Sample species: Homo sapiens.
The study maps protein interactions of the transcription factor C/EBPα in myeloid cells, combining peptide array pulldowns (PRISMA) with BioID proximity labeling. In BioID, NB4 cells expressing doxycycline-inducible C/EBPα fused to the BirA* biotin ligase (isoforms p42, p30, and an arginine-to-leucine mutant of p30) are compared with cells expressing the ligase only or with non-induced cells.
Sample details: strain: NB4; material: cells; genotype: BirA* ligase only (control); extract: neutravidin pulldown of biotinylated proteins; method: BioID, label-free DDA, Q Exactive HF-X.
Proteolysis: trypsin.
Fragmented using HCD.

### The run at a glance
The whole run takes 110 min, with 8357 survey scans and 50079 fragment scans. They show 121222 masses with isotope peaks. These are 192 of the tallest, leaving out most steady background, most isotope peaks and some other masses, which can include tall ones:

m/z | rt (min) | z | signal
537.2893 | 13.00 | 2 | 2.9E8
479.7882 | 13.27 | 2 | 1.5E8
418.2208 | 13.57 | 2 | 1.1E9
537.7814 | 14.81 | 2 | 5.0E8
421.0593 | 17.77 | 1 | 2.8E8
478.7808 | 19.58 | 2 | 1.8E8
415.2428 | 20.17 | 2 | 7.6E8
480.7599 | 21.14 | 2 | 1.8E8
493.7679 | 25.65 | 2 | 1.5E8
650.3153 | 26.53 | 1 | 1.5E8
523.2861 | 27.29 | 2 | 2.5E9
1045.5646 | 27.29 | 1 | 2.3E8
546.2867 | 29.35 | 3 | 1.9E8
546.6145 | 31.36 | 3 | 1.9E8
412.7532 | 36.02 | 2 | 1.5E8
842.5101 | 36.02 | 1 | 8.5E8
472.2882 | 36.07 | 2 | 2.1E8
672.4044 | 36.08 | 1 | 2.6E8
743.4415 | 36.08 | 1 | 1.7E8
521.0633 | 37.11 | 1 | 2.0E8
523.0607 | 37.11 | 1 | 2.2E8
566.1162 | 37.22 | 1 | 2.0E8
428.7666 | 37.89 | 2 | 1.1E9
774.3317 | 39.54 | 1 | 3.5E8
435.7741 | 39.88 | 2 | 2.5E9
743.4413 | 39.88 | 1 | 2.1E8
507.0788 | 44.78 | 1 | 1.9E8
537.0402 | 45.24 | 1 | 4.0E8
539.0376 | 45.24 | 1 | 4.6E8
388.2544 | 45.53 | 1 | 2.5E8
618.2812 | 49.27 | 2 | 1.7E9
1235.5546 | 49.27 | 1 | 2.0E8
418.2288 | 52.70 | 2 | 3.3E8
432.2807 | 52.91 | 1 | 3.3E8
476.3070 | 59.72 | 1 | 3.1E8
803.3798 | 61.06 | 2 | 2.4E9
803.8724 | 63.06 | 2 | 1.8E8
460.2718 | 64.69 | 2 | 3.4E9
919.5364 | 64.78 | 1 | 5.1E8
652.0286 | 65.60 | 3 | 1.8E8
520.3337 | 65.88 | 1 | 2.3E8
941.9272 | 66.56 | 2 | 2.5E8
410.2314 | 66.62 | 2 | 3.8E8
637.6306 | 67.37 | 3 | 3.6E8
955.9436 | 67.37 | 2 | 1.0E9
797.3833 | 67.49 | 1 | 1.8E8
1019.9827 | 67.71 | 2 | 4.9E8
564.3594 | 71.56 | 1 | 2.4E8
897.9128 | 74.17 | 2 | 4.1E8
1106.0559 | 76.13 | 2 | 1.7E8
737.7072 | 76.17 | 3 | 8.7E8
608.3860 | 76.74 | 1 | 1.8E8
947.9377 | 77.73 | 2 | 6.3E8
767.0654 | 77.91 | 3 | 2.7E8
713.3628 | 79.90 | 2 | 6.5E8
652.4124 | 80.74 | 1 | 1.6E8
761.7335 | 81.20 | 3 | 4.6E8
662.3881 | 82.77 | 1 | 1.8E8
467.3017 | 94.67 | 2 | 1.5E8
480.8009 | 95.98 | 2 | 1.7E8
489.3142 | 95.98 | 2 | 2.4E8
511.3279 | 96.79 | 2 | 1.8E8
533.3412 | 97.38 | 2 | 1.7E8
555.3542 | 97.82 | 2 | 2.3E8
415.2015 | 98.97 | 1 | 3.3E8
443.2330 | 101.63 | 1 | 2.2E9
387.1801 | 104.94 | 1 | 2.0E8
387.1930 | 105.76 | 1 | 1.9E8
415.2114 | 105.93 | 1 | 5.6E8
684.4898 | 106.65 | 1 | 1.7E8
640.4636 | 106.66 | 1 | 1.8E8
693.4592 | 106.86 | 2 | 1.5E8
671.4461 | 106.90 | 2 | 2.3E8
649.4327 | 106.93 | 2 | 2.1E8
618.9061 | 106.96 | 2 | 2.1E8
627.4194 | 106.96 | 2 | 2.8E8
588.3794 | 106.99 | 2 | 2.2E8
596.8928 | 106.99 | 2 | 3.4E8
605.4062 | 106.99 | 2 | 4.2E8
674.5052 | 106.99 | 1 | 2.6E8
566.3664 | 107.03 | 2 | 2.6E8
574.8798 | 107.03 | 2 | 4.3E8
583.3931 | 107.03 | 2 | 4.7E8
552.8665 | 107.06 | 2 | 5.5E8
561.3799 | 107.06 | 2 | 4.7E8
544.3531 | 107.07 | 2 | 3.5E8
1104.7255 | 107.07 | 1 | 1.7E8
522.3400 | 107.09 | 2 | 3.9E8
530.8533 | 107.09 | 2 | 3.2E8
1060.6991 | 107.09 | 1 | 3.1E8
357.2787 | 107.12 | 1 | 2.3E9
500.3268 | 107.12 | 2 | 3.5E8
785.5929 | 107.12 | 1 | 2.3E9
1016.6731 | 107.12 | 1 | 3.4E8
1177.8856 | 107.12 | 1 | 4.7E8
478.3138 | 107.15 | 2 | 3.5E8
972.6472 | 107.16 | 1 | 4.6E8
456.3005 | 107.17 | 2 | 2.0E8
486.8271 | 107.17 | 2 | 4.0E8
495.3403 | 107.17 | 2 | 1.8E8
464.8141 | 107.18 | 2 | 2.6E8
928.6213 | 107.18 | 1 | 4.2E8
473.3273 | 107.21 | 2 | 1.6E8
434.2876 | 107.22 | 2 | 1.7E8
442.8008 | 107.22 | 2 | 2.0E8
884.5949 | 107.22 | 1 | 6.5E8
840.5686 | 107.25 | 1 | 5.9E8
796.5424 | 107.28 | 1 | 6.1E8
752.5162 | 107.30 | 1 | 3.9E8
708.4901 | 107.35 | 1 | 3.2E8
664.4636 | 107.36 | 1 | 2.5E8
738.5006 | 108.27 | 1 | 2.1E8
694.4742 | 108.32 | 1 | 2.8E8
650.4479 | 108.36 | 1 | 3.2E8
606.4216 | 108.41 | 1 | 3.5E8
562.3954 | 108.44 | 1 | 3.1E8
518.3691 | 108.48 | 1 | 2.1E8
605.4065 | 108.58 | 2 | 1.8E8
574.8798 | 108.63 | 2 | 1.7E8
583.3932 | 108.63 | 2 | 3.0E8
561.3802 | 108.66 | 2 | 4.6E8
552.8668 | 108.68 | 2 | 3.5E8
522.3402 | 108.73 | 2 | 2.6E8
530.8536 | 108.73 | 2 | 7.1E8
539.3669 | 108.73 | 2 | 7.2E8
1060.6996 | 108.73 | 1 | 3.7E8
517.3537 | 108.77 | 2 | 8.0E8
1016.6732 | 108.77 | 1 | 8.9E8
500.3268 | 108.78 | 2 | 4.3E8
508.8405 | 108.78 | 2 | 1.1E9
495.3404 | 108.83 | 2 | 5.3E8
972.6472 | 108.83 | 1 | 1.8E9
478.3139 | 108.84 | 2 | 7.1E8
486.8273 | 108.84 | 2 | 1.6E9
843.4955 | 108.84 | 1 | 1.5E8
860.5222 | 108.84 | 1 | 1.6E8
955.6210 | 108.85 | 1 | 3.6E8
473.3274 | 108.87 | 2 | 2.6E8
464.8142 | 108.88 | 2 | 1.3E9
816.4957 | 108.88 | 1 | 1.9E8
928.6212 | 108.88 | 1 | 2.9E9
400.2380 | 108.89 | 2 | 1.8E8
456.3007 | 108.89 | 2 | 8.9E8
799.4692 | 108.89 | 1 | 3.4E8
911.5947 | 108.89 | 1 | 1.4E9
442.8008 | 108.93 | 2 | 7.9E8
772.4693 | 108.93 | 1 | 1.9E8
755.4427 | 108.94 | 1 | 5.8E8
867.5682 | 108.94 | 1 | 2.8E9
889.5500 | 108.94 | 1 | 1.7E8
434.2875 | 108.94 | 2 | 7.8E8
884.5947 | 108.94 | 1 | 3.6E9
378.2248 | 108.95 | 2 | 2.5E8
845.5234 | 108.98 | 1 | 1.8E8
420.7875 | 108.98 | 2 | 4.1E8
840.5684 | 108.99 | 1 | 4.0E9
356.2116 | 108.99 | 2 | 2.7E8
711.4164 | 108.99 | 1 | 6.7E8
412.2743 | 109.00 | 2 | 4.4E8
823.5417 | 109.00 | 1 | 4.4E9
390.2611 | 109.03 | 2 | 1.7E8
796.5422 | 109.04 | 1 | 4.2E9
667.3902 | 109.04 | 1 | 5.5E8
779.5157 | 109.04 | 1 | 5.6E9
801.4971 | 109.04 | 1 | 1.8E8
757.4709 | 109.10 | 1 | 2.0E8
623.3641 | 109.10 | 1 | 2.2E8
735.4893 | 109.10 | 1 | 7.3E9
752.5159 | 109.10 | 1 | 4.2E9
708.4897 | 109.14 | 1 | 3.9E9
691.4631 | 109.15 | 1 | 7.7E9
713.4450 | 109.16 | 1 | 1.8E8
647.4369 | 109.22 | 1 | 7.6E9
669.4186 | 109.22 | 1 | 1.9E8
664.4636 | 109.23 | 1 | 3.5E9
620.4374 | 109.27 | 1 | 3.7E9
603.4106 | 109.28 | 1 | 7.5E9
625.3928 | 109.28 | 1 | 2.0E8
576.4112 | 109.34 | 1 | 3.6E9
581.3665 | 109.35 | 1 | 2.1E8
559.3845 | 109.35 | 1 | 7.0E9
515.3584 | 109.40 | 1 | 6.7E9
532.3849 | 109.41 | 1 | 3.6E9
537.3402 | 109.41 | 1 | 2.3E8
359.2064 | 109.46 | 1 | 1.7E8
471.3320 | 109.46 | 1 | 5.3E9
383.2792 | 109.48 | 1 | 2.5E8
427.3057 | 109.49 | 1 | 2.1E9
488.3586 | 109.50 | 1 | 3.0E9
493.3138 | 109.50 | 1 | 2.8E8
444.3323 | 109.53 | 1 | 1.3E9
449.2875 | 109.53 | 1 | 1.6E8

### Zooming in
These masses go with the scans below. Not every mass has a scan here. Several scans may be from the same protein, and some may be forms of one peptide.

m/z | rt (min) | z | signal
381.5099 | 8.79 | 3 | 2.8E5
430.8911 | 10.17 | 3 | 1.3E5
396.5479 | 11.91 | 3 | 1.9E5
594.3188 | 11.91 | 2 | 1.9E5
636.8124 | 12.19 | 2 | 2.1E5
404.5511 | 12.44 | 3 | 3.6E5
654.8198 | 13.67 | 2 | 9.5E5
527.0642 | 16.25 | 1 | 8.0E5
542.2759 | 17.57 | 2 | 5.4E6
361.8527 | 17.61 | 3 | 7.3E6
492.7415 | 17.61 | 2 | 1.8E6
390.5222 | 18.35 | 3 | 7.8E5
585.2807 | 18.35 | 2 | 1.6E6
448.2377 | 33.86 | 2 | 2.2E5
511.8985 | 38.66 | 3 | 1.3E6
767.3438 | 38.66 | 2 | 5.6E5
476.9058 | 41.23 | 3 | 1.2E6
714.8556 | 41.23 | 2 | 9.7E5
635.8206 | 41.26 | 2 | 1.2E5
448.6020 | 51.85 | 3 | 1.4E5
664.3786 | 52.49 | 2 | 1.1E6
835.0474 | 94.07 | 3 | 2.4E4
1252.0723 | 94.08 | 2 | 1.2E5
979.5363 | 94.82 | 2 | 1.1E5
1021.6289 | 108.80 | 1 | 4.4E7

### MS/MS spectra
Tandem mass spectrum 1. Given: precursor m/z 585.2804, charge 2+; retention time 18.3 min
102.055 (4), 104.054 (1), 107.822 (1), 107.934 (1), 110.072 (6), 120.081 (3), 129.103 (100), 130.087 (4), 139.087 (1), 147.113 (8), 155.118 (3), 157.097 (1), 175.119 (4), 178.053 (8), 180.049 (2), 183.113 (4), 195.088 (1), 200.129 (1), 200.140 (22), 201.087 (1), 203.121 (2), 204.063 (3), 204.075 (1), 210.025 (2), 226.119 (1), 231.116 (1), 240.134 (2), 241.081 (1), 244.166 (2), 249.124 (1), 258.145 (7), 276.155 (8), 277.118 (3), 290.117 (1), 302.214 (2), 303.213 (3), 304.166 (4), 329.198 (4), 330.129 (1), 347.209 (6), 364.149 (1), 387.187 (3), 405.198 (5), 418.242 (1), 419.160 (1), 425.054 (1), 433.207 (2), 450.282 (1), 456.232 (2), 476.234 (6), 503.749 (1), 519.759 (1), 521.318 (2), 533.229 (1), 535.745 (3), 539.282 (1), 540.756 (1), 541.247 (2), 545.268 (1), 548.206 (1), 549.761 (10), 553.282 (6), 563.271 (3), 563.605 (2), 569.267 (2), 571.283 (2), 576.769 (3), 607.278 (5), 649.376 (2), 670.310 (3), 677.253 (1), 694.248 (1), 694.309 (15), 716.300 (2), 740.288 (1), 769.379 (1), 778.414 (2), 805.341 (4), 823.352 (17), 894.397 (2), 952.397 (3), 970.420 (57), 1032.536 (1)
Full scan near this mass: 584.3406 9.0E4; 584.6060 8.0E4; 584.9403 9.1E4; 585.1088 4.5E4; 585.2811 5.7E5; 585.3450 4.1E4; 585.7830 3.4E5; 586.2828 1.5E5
Best hit: AKFESMAEEK, probability 99%
Peaks accounted for:
ion	m/z
immonium E	102.055
immonium M	104.054
immonium F	120.081
y1-H2O	129.103
y1-NH3	130.087
y1	147.113
b2-NH3	183.113
b2	200.140
AE internal	201.087
FE-CO internal	249.124
y2-H2O	258.145
y2	276.155
FE internal	277.118
SMA internal	290.117
b3-H2O	329.198
AEE internal	330.129
b3	347.209
FES internal	364.149
y3-H2O	387.187
y3	405.198
ESMA internal	419.160
y4	476.234
y9-H2O++	540.756
y9-NH3++	541.247
b5-H2O	545.268
y9++	549.761
precursor-NH3++	576.769
y5	607.278
y6	694.309
y7-H2O	805.341
y7	823.352
b8	894.397
y8	970.420
Probable co-eluting peptide: RPAEDM[Oxidation]EEEQAFKR/3 at m/z 584.61, with y1 175.119, y2 303.213, y3 450.282, y4 521.318, b5 569.267, y5 649.376, b6 716.300

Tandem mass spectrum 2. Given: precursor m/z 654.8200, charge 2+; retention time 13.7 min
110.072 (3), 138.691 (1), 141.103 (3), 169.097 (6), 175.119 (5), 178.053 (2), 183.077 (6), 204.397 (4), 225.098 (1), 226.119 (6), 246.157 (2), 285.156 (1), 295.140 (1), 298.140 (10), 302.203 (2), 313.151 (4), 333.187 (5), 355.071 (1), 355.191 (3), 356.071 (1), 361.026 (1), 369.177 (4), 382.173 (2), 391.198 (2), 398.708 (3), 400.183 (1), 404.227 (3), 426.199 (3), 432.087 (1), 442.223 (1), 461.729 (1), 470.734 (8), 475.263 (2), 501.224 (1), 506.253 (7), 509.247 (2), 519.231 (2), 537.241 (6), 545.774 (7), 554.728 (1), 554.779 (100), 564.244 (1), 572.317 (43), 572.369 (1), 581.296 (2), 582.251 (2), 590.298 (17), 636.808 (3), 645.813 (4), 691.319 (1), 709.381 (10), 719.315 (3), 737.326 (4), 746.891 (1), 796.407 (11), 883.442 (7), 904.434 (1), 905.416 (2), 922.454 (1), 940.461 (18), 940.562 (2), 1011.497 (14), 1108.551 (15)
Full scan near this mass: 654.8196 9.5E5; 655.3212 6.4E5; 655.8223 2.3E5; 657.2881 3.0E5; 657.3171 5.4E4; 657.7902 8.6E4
Best hit: [Acetyl]-SAPAGSSHPAASAR, probability 99%
Peaks accounted for:
ion	m/z
immonium H	110.072
AP-CO internal	141.103
AP internal	169.097
y1	175.119
b2-H2O	183.077
SH internal	225.098
PAG internal	226.119
y2	246.157
b3	298.140
PAGS internal	313.151
y3	333.187
y7++	355.191
b4	369.177
y8++	398.708
PAGSS internal	400.183
y4	404.227
b5	426.199
y9++	442.223
y10-H2O++	461.729
y10++	470.734
y5	475.263
y11++	506.253
PAGSSH internal	537.241
y12-H2O++	545.774
y12++	554.779
y6	572.317
y13-H2O++	581.296
b7-H2O	582.251
y13++	590.298
precursor-H2O++	645.813
y7	709.381
b8-H2O	719.315
b8	737.326
y8	796.407
y9	883.442
b10	905.416
y10-H2O	922.454
y10	940.461
y11	1011.497
y12	1108.551

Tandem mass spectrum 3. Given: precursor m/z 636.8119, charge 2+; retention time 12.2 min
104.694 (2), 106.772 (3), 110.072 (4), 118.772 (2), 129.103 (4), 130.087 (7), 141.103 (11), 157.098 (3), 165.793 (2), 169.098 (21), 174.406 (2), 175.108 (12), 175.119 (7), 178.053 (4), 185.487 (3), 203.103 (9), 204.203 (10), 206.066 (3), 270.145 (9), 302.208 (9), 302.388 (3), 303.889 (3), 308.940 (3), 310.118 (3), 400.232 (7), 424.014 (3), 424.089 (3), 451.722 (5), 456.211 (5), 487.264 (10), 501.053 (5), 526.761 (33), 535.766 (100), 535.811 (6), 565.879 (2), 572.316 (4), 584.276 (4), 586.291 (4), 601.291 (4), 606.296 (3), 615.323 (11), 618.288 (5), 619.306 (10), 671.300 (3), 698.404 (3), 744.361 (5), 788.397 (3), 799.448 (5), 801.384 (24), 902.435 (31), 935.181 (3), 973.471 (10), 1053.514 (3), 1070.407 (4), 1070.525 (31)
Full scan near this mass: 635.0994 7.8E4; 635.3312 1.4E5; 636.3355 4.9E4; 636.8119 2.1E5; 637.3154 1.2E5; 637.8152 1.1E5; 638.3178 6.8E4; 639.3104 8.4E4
Best hit: TTPATGEQSPGAR, probability 99%
Peaks accounted for:
ion	m/z
PA-CO internal	141.103
PA internal	169.098
a2	175.108
y1	175.119
b2	203.103
TPA internal	270.145
y4	400.232
y9++	451.722
PATGE internal	456.211
y5	487.264
y11-H2O++	526.761
y11++	535.766
y12++	586.291
y6	615.323
y7	744.361
y8	801.384
y9	902.435
y10	973.471
y11	1070.525

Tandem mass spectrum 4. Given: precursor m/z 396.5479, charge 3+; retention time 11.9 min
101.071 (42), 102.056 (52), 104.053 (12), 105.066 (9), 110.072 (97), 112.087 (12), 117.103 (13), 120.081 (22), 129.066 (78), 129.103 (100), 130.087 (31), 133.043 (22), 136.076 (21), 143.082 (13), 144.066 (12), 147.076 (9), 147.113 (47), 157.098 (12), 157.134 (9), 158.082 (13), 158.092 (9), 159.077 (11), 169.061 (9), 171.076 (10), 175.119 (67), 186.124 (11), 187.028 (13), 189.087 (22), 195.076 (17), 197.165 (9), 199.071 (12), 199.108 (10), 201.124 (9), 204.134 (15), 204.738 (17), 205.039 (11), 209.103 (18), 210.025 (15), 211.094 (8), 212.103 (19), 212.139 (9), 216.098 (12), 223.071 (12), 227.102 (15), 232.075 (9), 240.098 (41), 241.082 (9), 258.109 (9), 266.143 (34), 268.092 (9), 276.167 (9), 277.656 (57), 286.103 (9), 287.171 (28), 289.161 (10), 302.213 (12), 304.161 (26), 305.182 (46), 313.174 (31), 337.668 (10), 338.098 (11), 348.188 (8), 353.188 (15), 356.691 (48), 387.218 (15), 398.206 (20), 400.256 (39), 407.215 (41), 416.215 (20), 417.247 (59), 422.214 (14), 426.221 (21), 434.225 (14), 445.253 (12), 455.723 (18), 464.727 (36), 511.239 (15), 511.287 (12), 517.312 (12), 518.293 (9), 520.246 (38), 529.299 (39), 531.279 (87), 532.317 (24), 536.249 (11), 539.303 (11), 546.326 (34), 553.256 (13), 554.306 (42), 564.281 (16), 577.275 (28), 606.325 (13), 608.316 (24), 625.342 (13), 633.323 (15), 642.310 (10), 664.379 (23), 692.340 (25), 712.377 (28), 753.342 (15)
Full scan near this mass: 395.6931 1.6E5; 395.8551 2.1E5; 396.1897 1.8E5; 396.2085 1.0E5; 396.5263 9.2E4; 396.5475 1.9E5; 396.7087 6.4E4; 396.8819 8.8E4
Best hit: KSALEQPETGK, probability 99%
Peaks accounted for:
ion	m/z
immonium Q	101.071
immonium E	102.056
y1-H2O	129.103
y1-NH3	130.087
y1	147.113
y2-H2O	186.124
b2-NH3	199.108
y2	204.134
y4-NH3++	209.103
y5++	266.143
b3	287.171
y3	305.182
b4	400.256
y4-H2O	416.215
y4	434.225
b5-H2O	511.287
b5	529.299
y5	531.279
y6-NH3	642.310
Probable co-eluting peptide: EQDTSAHLER/3 at m/z 395.86, with y1 175.119, b2 258.109, y2 304.161, y3 417.247, y4 554.306, y5 625.342, y6 712.377

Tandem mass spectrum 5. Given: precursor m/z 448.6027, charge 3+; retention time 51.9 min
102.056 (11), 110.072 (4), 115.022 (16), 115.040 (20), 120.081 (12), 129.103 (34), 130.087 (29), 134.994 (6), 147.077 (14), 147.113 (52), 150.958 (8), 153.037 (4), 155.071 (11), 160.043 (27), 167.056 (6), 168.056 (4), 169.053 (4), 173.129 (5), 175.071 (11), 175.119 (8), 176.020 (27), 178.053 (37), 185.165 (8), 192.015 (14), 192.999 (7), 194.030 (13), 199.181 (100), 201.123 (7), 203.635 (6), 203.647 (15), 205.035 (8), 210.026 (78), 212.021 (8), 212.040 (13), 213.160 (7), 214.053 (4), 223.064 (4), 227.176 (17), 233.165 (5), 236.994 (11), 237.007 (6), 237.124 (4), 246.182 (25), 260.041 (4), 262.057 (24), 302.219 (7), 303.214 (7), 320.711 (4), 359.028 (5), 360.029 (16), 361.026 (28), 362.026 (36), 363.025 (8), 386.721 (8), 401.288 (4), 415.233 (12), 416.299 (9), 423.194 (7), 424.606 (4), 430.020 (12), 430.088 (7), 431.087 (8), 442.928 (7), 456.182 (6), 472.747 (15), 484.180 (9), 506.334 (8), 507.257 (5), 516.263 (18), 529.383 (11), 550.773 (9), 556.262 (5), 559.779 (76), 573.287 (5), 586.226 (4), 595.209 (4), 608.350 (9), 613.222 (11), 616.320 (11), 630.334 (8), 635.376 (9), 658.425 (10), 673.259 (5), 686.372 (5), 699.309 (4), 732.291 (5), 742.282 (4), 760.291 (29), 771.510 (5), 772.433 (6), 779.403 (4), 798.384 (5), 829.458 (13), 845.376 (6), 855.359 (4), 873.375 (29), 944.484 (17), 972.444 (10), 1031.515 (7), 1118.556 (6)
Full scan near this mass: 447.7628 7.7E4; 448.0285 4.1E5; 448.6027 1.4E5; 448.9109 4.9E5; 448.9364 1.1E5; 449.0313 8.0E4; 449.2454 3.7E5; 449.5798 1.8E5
Best hit: KSDLEIELLKR, probability 90%
Peaks accounted for:
ion	m/z
immonium E	102.056
y1	175.119
y2	303.214
y5-H2O++	320.711
y3	416.299
precursor-NH3+++	442.928
y4	529.383
b5-NH3	556.262
b5	573.287
y10++	608.350
y5	658.425
b6	686.372
y6	771.510
b7-NH3	798.384
Probable co-eluting peptide: LISSDGHEFIVK/3 at m/z 448.91, with y1 147.113, b2 227.176, y2 246.182, y4 506.334, b5 516.263, y5 635.376, y6 772.433, y7 829.458, y8 944.484, y9 1031.515, y10 1118.556

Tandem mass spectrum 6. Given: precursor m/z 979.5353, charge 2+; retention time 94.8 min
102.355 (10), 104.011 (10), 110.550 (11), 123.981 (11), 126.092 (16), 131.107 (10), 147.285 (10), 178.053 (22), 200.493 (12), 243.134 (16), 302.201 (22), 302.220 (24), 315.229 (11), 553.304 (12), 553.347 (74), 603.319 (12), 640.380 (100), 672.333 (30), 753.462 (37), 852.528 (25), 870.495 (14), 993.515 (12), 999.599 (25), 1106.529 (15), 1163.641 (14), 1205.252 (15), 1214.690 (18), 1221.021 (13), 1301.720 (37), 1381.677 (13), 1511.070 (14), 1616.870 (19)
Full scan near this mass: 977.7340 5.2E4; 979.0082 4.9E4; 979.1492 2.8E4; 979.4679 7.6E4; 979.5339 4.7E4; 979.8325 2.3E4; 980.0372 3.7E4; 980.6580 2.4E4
Best hit: ELVSDLSSQFVISPPALR, probability 99%
Peaks accounted for:
ion	m/z
b2	243.134
y5	553.347
y6	640.380
y7	753.462
y8	852.528
y9	999.599
b10	1106.529
y11	1214.690
y12	1301.720
y15	1616.870

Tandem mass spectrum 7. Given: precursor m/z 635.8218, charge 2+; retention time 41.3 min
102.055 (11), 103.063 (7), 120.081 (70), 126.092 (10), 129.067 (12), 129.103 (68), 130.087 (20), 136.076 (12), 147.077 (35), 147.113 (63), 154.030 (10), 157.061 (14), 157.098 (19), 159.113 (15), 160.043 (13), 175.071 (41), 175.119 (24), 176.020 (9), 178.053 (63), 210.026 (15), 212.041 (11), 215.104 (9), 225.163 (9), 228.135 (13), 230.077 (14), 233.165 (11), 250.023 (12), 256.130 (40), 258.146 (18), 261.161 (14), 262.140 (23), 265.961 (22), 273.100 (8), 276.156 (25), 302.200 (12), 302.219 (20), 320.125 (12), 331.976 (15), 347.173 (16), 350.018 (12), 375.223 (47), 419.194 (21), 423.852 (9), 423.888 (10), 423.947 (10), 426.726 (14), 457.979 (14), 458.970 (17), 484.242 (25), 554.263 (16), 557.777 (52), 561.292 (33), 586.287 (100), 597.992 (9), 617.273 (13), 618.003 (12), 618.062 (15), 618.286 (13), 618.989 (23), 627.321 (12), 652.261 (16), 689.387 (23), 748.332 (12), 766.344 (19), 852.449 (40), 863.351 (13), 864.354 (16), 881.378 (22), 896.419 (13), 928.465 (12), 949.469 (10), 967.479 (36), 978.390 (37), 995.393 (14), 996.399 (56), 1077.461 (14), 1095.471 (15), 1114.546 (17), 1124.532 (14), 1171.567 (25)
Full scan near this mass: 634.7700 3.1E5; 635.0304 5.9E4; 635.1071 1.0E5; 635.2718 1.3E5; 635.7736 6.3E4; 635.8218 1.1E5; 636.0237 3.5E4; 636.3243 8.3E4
Best hit: VGFDYKGEVEK, probability 99%
Peaks accounted for:
ion	m/z
immonium E	102.055
immonium F	120.081
a2	129.103
y1-NH3	130.087
immonium Y	136.076
y1	147.113
b2	157.098
y2-H2O	258.146
y2	276.156
GFD internal	320.125
y3	375.223
b4	419.194
y7++	426.726
y8++	484.242
FDYK internal	554.263
y9++	557.777
y5	561.292
y10++	586.287
y6	689.387
y7	852.449
b8	896.419
y8-H2O	949.469
y8	967.479
y9	1114.546
b10	1124.532
y10	1171.567

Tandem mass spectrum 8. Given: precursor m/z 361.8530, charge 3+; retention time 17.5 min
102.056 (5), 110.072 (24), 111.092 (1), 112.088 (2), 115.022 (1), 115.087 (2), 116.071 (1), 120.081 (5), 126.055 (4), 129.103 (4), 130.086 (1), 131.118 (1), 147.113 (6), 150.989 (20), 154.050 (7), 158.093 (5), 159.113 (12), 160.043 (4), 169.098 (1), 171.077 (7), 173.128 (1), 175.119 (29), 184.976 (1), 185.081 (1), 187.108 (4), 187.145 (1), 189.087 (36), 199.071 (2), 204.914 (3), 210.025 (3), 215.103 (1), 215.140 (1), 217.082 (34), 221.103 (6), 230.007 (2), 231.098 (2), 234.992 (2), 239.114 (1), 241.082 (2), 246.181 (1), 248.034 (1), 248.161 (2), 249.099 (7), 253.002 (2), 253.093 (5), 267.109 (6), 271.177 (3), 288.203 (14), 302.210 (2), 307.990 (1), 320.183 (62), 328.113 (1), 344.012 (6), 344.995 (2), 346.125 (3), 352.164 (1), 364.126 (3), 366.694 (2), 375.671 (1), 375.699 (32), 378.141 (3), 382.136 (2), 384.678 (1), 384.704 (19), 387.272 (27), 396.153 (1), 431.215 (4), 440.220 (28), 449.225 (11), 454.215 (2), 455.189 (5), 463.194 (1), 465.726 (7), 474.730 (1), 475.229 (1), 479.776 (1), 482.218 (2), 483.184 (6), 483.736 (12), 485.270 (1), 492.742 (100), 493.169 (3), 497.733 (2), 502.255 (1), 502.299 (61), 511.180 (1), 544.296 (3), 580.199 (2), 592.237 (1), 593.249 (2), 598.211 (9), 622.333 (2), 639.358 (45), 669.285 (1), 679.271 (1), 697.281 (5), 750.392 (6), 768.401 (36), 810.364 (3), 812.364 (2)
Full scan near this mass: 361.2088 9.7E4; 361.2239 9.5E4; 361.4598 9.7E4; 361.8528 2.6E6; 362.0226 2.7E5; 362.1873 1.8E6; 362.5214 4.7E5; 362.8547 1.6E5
Best hit: VSEEHDVLR, probability 99%
Peaks accounted for:
ion	m/z
immonium E	102.056
immonium H	110.072
immonium R-NH3	112.088
y1-NH3	158.093
a2	159.113
b2-H2O	169.098
y1	175.119
b2	187.108
SE-CO internal	189.087
SE-H2O internal	199.071
DV internal	215.103
SE internal	217.082
EH-CO internal	239.114
EH-H2O internal	249.099
HD internal	253.093
EH internal	267.109
y2-NH3	271.177
y2	288.203
y5++	320.183
SEE-H2O internal	328.113
SEE internal	346.125
HDV internal	352.164
EHD-H2O internal	364.126
y6-H2O++	375.699
EEH-H2O internal	378.141
EHD internal	382.136
y6++	384.704
y3	387.272
EEH internal	396.153
y7-H2O++	440.220
y7++	449.225
SEEH internal	483.184
y8-H2O++	483.736
y4-NH3	485.270
y8++	492.742
y4	502.299
EEHD internal	511.180
y5-NH3	622.333
y5	639.358
a6	669.285
b6-H2O	679.271
b6	697.281
y6-H2O	750.392
y6	768.401

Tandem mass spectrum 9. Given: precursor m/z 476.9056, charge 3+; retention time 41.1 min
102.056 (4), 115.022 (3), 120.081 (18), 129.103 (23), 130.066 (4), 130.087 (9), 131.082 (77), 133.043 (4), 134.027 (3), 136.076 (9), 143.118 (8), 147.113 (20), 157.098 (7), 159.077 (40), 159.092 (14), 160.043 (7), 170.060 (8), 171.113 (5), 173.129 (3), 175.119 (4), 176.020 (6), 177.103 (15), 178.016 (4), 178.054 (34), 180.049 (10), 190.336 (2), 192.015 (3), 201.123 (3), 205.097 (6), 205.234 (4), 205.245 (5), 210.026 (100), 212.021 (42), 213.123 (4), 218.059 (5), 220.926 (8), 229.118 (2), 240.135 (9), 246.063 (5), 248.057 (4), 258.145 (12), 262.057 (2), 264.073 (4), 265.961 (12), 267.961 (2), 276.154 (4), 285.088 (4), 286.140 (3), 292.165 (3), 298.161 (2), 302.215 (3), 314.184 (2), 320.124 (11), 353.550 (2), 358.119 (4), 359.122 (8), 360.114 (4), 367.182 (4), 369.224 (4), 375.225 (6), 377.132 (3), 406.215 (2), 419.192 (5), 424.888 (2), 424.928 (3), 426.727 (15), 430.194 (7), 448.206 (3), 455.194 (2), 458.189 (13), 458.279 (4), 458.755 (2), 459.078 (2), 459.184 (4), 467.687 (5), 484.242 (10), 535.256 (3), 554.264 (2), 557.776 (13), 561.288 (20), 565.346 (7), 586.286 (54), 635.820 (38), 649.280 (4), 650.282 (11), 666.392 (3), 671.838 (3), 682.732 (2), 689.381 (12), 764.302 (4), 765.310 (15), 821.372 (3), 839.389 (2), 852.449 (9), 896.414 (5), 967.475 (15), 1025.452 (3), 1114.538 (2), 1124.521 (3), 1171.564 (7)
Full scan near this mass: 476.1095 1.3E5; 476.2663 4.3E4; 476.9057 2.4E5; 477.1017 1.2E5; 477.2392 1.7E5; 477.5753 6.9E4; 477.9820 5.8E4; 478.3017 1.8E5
Compared with scan 7, the neutral mass is about 158.07 Da heavier. The two peak together, so the shorter may have broken off the longer in the ion source. Shared peaks include scan 7's y7, y7++, y8, y8++, y9, y9++, y10 and y10++.
Best hit: SAVGFDYKGEVEK, probability 99%
Peaks accounted for:
ion	m/z
immonium E	102.056
immonium F	120.081
y1-H2O	129.103
y1-NH3	130.087
a2	131.082
immonium Y	136.076
AV-CO internal	143.118
y1	147.113
VG internal	157.098
b2	159.077
AV internal	171.113
GF-CO internal	177.103
EV-CO internal	201.123
GF internal	205.097
EV internal	229.118
b3-H2O	240.135
b3	258.145
y2	276.154
GEV internal	286.140
YK internal	292.165
GFD internal	320.124
y3	375.225
VGFD internal	419.192
y7++	426.727
y8++	484.242
FDYK internal	554.264
y9++	557.776
y5	561.288
y10++	586.286
y11++	635.820
y6	689.381
y7	852.449
y8	967.475
y9	1114.538
y10	1171.564

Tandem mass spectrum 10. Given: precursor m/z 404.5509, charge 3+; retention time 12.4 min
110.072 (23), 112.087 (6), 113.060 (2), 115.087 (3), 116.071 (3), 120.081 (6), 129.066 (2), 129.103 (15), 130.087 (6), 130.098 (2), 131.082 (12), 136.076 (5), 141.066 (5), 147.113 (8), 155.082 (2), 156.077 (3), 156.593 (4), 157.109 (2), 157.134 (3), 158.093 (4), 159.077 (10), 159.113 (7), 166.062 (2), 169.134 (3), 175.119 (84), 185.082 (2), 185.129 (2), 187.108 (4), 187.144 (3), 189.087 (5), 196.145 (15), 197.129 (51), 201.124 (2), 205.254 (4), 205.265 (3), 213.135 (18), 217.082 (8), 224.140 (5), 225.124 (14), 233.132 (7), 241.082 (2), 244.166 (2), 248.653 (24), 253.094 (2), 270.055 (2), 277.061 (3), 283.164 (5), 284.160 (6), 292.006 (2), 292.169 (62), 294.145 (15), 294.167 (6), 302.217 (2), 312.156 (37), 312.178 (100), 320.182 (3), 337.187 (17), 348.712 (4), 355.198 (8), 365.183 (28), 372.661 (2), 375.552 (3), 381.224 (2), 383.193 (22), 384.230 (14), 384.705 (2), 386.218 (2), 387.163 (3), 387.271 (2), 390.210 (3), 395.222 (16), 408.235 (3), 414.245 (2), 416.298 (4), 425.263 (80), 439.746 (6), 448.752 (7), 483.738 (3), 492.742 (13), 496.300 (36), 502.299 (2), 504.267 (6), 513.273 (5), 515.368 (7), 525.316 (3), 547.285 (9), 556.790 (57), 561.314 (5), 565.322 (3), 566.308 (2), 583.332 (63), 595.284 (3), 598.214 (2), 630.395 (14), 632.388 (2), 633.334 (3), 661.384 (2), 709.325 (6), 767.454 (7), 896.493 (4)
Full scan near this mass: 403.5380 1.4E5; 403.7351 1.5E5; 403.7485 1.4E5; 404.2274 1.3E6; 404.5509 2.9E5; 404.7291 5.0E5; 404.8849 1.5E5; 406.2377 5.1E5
Relative to scan 8, the neutral mass is about 128.09 Da heavier. The peaks in common include scan 8's b2. Shifted by that mass, divided by the ion's charge: scan 8's y2 to 416.298 (y3 here), y3 to 515.368 (y4 here), y4 to 630.395 (y5 here), y5 to 767.454 (y6 here), y5++ to 384.230 (y6++ here).
Best hit: VSEEHDVLRK, probability 99%
Peaks accounted for:
ion	m/z
immonium H	110.072
immonium R-NH3	112.087
y1-H2O	129.103
y1-NH3	130.087
y1	147.113
a2	159.113
b2	187.108
y6++	384.230
y3	416.298
y7-H2O++	439.746
y7++	448.752
y8-H2O++	504.267
y8++	513.273
y4	515.368
y9++	556.790
y5	630.395
y6	767.454
y7	896.493

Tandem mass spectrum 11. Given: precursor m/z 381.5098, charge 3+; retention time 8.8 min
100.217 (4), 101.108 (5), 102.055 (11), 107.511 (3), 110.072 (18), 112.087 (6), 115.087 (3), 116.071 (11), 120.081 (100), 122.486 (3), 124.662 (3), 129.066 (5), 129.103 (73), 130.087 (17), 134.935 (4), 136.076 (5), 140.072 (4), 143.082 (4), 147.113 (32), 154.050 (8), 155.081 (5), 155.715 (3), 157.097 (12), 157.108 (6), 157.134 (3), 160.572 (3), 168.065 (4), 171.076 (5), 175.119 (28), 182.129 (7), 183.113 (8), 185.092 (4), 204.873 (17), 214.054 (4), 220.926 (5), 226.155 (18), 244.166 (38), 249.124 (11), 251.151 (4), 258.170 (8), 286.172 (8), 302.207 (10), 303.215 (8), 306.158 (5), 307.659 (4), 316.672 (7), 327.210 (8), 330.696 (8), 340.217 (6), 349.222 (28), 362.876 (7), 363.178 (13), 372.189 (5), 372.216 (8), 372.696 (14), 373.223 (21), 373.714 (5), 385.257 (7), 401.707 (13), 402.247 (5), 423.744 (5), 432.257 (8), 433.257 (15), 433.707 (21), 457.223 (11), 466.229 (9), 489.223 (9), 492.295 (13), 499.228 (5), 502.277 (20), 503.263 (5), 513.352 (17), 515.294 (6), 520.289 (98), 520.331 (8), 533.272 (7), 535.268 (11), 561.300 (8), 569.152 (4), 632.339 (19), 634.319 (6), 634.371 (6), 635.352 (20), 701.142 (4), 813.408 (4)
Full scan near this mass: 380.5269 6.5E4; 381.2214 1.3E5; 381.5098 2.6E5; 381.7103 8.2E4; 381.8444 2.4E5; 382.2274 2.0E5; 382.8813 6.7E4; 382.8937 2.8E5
Best hit: FESM[Oxidation]AEEKR, probability 99%
Peaks accounted for:
ion	m/z
immonium K	101.108
immonium E	102.055
immonium R-NH3	112.087
immonium F	120.081
y1-H2O	157.108
y1	175.119
a2	249.124
y2	303.215
y5++	316.672
y7-CH4SO++	401.707
y3	432.257
y7++	433.707
y8-H2O++	489.223
y4	561.300
y5	632.339

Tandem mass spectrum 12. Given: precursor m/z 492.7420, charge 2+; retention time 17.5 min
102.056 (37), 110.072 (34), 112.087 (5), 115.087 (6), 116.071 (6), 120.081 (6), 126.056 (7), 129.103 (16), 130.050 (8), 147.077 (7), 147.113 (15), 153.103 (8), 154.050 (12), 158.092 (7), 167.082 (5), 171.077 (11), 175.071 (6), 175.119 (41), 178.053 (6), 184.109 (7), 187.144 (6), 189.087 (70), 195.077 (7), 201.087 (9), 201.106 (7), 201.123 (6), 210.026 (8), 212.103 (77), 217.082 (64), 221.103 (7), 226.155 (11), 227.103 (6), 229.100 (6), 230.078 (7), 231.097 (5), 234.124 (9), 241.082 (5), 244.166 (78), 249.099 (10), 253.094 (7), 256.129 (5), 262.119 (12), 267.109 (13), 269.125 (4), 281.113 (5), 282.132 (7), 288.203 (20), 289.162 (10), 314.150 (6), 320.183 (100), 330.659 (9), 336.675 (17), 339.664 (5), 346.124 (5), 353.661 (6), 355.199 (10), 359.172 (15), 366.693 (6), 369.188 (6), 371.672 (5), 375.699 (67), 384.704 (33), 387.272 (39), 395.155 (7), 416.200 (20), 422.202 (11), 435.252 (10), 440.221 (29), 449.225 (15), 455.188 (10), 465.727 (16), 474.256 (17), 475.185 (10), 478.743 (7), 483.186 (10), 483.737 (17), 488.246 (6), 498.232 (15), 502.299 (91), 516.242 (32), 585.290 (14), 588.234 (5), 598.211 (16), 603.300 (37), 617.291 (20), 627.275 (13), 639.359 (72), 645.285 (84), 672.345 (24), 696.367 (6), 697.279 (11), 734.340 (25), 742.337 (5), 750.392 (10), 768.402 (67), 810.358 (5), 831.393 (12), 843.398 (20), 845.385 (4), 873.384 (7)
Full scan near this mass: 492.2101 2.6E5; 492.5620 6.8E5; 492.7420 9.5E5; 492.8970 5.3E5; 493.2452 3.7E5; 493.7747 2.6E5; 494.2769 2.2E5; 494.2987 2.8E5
Compared with scan 8, the neutral mass is about 99.07 Da lighter. The two peak together, so the shorter may have broken off the longer in the ion source. Recurring here: scan 8's y2, y3, y4, y5, y5++, y6, y6++ and y7++. Shifted by that mass: that scan's b6 to 598.211 (b5 here).
Best hit: SEEHDVLR, probability 99%
Peaks accounted for:
ion	m/z
immonium E	102.056
immonium H	110.072
immonium R-NH3	112.087
y1-NH3	158.092
y1	175.119
a2	189.087
b2	217.082
EH-H2O internal	249.099
HD internal	253.094
EH internal	267.109
y2	288.203
y5++	320.183
b3	346.124
y6-H2O++	375.699
y6++	384.704
y3	387.272
y7-H2O++	440.221
y7++	449.225
a4	455.188
b4	483.186
precursor-H2O++	483.737
y4	502.299
b5	598.211
y5	639.359
b6	697.279
y6-H2O	750.392
y6	768.402
b7	810.358

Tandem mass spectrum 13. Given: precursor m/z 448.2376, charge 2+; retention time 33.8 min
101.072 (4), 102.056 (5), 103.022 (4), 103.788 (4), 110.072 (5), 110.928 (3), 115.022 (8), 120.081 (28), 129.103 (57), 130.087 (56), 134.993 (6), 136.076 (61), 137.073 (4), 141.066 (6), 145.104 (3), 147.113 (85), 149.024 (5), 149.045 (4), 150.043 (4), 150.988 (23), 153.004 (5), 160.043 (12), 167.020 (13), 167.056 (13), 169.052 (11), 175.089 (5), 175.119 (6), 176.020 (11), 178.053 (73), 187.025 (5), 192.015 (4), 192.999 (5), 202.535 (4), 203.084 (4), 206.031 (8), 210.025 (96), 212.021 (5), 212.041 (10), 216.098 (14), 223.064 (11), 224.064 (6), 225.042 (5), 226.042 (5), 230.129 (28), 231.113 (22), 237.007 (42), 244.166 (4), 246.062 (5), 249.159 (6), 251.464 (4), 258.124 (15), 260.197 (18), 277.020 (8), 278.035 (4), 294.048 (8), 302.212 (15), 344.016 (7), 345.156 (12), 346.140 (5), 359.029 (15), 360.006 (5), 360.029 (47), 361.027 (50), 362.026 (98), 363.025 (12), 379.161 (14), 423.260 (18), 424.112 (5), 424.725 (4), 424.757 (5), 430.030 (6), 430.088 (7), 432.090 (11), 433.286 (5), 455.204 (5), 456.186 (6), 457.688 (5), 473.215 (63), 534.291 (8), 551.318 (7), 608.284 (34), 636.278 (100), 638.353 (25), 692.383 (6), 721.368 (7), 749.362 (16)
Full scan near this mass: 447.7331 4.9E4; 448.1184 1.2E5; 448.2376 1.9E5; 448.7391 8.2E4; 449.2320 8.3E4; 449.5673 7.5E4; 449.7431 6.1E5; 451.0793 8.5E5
Best hit: none found

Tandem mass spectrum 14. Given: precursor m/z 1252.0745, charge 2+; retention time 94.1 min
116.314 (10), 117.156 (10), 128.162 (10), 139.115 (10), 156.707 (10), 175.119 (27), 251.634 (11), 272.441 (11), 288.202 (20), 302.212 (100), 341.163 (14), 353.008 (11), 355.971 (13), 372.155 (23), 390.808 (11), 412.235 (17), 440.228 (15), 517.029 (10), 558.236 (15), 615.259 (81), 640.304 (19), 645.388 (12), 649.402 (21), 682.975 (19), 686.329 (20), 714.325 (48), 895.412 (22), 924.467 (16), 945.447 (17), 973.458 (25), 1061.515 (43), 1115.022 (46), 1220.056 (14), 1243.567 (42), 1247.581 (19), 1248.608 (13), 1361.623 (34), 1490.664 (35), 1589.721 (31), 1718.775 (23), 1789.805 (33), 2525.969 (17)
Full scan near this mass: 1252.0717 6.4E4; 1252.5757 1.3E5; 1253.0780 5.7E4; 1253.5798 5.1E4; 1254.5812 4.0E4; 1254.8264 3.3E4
Best hit: [Gln->pyro-Glu]-QYPWGVAEVENGEHC[Carbamidomethyl]DFTILR, probability 99%
Peaks accounted for:
ion	m/z
y1	175.119
y2	288.202
PWG internal	341.163
b3	372.155
PWGV internal	440.228
b4	558.236
b5	615.259
PWGVAE internal	640.304
y5	649.402
a6	686.329
b6	714.325
y15++	895.412
y7	924.467
y17++	973.458
y8	1061.515
y19++	1115.022
precursor-NH3++	1243.567
y10	1247.581
y11	1361.623
y12	1490.664
y13	1589.721
y14	1718.775
y15	1789.805

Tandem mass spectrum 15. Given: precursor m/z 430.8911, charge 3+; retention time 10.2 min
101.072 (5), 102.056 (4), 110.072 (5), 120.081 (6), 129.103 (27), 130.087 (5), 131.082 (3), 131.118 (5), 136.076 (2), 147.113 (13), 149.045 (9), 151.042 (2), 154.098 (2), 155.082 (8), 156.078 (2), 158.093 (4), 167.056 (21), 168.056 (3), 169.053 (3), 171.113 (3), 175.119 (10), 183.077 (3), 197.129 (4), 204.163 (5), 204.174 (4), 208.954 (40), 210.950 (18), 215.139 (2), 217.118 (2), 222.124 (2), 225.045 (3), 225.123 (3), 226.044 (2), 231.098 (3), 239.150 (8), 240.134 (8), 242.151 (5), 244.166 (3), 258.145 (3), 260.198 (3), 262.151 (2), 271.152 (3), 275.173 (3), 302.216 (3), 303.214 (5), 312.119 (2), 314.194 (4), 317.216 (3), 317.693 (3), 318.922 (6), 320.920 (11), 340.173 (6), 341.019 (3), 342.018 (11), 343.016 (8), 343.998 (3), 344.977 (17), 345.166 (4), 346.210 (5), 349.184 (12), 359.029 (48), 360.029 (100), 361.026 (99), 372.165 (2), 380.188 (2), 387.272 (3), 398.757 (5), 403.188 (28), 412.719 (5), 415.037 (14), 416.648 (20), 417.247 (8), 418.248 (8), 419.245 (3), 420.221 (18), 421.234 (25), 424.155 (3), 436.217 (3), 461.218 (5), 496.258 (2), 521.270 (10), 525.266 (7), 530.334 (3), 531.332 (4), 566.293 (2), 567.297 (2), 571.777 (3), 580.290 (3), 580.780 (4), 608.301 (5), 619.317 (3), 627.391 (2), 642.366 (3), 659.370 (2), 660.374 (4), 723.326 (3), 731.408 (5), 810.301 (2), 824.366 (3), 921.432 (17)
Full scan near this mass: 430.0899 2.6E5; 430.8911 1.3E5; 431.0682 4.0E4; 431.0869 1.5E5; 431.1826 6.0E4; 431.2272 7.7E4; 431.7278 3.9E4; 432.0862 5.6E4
Best hit: LQKPTDSTASSR, probability 90%
Peaks accounted for:
ion	m/z
immonium Q	101.072
y1-NH3	158.093
y1	175.119
b2-NH3	225.123
b2	242.151
y2	262.151
y3	349.184
y4	420.221
y9++	461.218
y5	521.270
y10++	525.266
y11-H2O++	580.290
y11-NH3++	580.780
y6	608.301
y7	723.326
y9	921.432
Probable co-eluting peptide: QAELAAQK/2 at m/z 429.74, with y1 147.113, y2 275.173, y3 346.210, y4 417.247, y5 530.334, y6 659.370

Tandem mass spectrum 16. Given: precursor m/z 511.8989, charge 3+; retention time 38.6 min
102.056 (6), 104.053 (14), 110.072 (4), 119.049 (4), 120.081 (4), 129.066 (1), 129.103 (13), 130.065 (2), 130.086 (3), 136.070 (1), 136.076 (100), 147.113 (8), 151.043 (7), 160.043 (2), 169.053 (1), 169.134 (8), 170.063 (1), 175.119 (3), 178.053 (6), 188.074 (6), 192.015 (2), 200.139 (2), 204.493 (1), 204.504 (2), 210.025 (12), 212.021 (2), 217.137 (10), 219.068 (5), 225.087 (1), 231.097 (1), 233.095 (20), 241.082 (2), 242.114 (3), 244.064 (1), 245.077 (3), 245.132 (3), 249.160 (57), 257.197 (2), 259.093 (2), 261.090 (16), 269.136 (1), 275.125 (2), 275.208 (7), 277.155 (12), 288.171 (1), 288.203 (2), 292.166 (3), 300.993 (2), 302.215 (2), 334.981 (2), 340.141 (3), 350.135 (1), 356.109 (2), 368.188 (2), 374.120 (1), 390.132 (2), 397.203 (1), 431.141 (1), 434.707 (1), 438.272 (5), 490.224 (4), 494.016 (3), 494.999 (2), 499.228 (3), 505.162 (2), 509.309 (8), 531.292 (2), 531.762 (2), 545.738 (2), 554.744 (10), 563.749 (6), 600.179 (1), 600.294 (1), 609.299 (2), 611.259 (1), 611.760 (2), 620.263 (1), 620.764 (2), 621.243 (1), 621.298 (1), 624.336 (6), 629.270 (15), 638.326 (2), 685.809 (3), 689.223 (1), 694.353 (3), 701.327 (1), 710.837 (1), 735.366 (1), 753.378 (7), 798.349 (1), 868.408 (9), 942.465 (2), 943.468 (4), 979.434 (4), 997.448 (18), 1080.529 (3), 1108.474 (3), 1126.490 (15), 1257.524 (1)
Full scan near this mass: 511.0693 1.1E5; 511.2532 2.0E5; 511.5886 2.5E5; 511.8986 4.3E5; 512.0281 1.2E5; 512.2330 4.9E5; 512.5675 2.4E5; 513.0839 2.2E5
Best hit: YLMEEDEDAYKK, probability 99%
Peaks accounted for:
ion	m/z
immonium E	102.056
immonium M	104.053
y1-H2O	129.103
y1-NH3	130.086
immonium Y	136.076
y1	147.113
LM-CO internal	217.137
EE-CO internal	231.097
ME-CO internal	233.095
EE-H2O internal	241.082
ED internal	245.077
LM internal	245.132
a2	249.160
y2-H2O	257.197
EE internal	259.093
ME internal	261.090
y2	275.208
b2	277.155
YK internal	292.166
DAY internal	350.135
EED-H2O internal	356.109
y6-H2O++	368.188
EED internal	374.120
MEE internal	390.132
DEDA internal	431.141
y7++	434.707
y3	438.272
y8-H2O++	490.224
y8++	499.228
MEED internal	505.162
y4	509.309
y9-H2O++	554.744
y9++	563.749
y10-H2O++	620.263
y5	624.336
y10++	629.270
y11++	685.809
y6-H2O	735.366
y6	753.378
y7	868.408
y8-H2O	979.434
y8	997.448
y9-H2O	1108.474
y9	1126.490
y10	1257.524

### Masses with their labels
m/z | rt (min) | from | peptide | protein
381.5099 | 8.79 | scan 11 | FESM[Oxidation]AEEKR | HCLS1
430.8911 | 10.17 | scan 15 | LQKPTDSTASSR | ZC3H4
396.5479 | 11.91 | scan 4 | KSALEQPETGK | ZC3H4
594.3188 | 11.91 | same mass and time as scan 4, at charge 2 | KSALEQPETGK | ZC3H4
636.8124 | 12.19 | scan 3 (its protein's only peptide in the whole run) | TTPATGEQSPGAR | WWP2 (rests on one peptide)
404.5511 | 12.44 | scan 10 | VSEEHDVLRK | HCLS1
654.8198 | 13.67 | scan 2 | [Acetyl]-SAPAGSSHPAASAR | SEC24B
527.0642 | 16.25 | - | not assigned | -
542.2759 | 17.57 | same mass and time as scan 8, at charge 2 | VSEEHDVLR | HCLS1
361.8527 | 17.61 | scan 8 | VSEEHDVLR | HCLS1
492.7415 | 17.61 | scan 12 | SEEHDVLR | HCLS1
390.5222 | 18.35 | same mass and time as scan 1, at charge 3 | AKFESMAEEK | HCLS1
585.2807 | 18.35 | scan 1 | AKFESMAEEK | HCLS1
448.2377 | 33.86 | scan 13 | not assigned | -
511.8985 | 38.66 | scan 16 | YLMEEDEDAYKK | RPL5
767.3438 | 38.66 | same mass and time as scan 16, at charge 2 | YLMEEDEDAYKK | RPL5
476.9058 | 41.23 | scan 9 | SAVGFDYKGEVEK | HCLS1
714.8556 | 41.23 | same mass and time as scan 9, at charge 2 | SAVGFDYKGEVEK | HCLS1
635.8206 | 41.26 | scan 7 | VGFDYKGEVEK | HCLS1
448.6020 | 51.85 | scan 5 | KSDLEIELLKR | FAM107B
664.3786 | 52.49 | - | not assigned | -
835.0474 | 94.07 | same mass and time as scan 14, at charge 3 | [Gln->pyro-Glu]-QYPWGVAEVENGEHC[Carbamidomethyl]DFTILR | SEPTIN7
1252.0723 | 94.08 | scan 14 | [Gln->pyro-Glu]-QYPWGVAEVENGEHC[Carbamidomethyl]DFTILR | SEPTIN7
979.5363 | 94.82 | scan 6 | ELVSDLSSQFVISPPALR | AHCTF1
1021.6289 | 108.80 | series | probably an ethoxylated polymer, in a series 44.026 Da apart in neutral mass | -

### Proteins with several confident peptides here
- Scans 1, 7, 8, 9, 10, 11 and 12: 7 peptides of Hematopoietic lineage cell-specific protein (HCLS1, P14317). These scans cover residues 61-70, 134-146 and 240-250 of its 486 residues.
- Scans 4 and 15: 2 peptides of Zinc finger CCCH domain-containing protein 4 (ZC3H4, Q9UPT8). These scans cover residues 1082-1093 and 1193-1203 of its 1303 residues.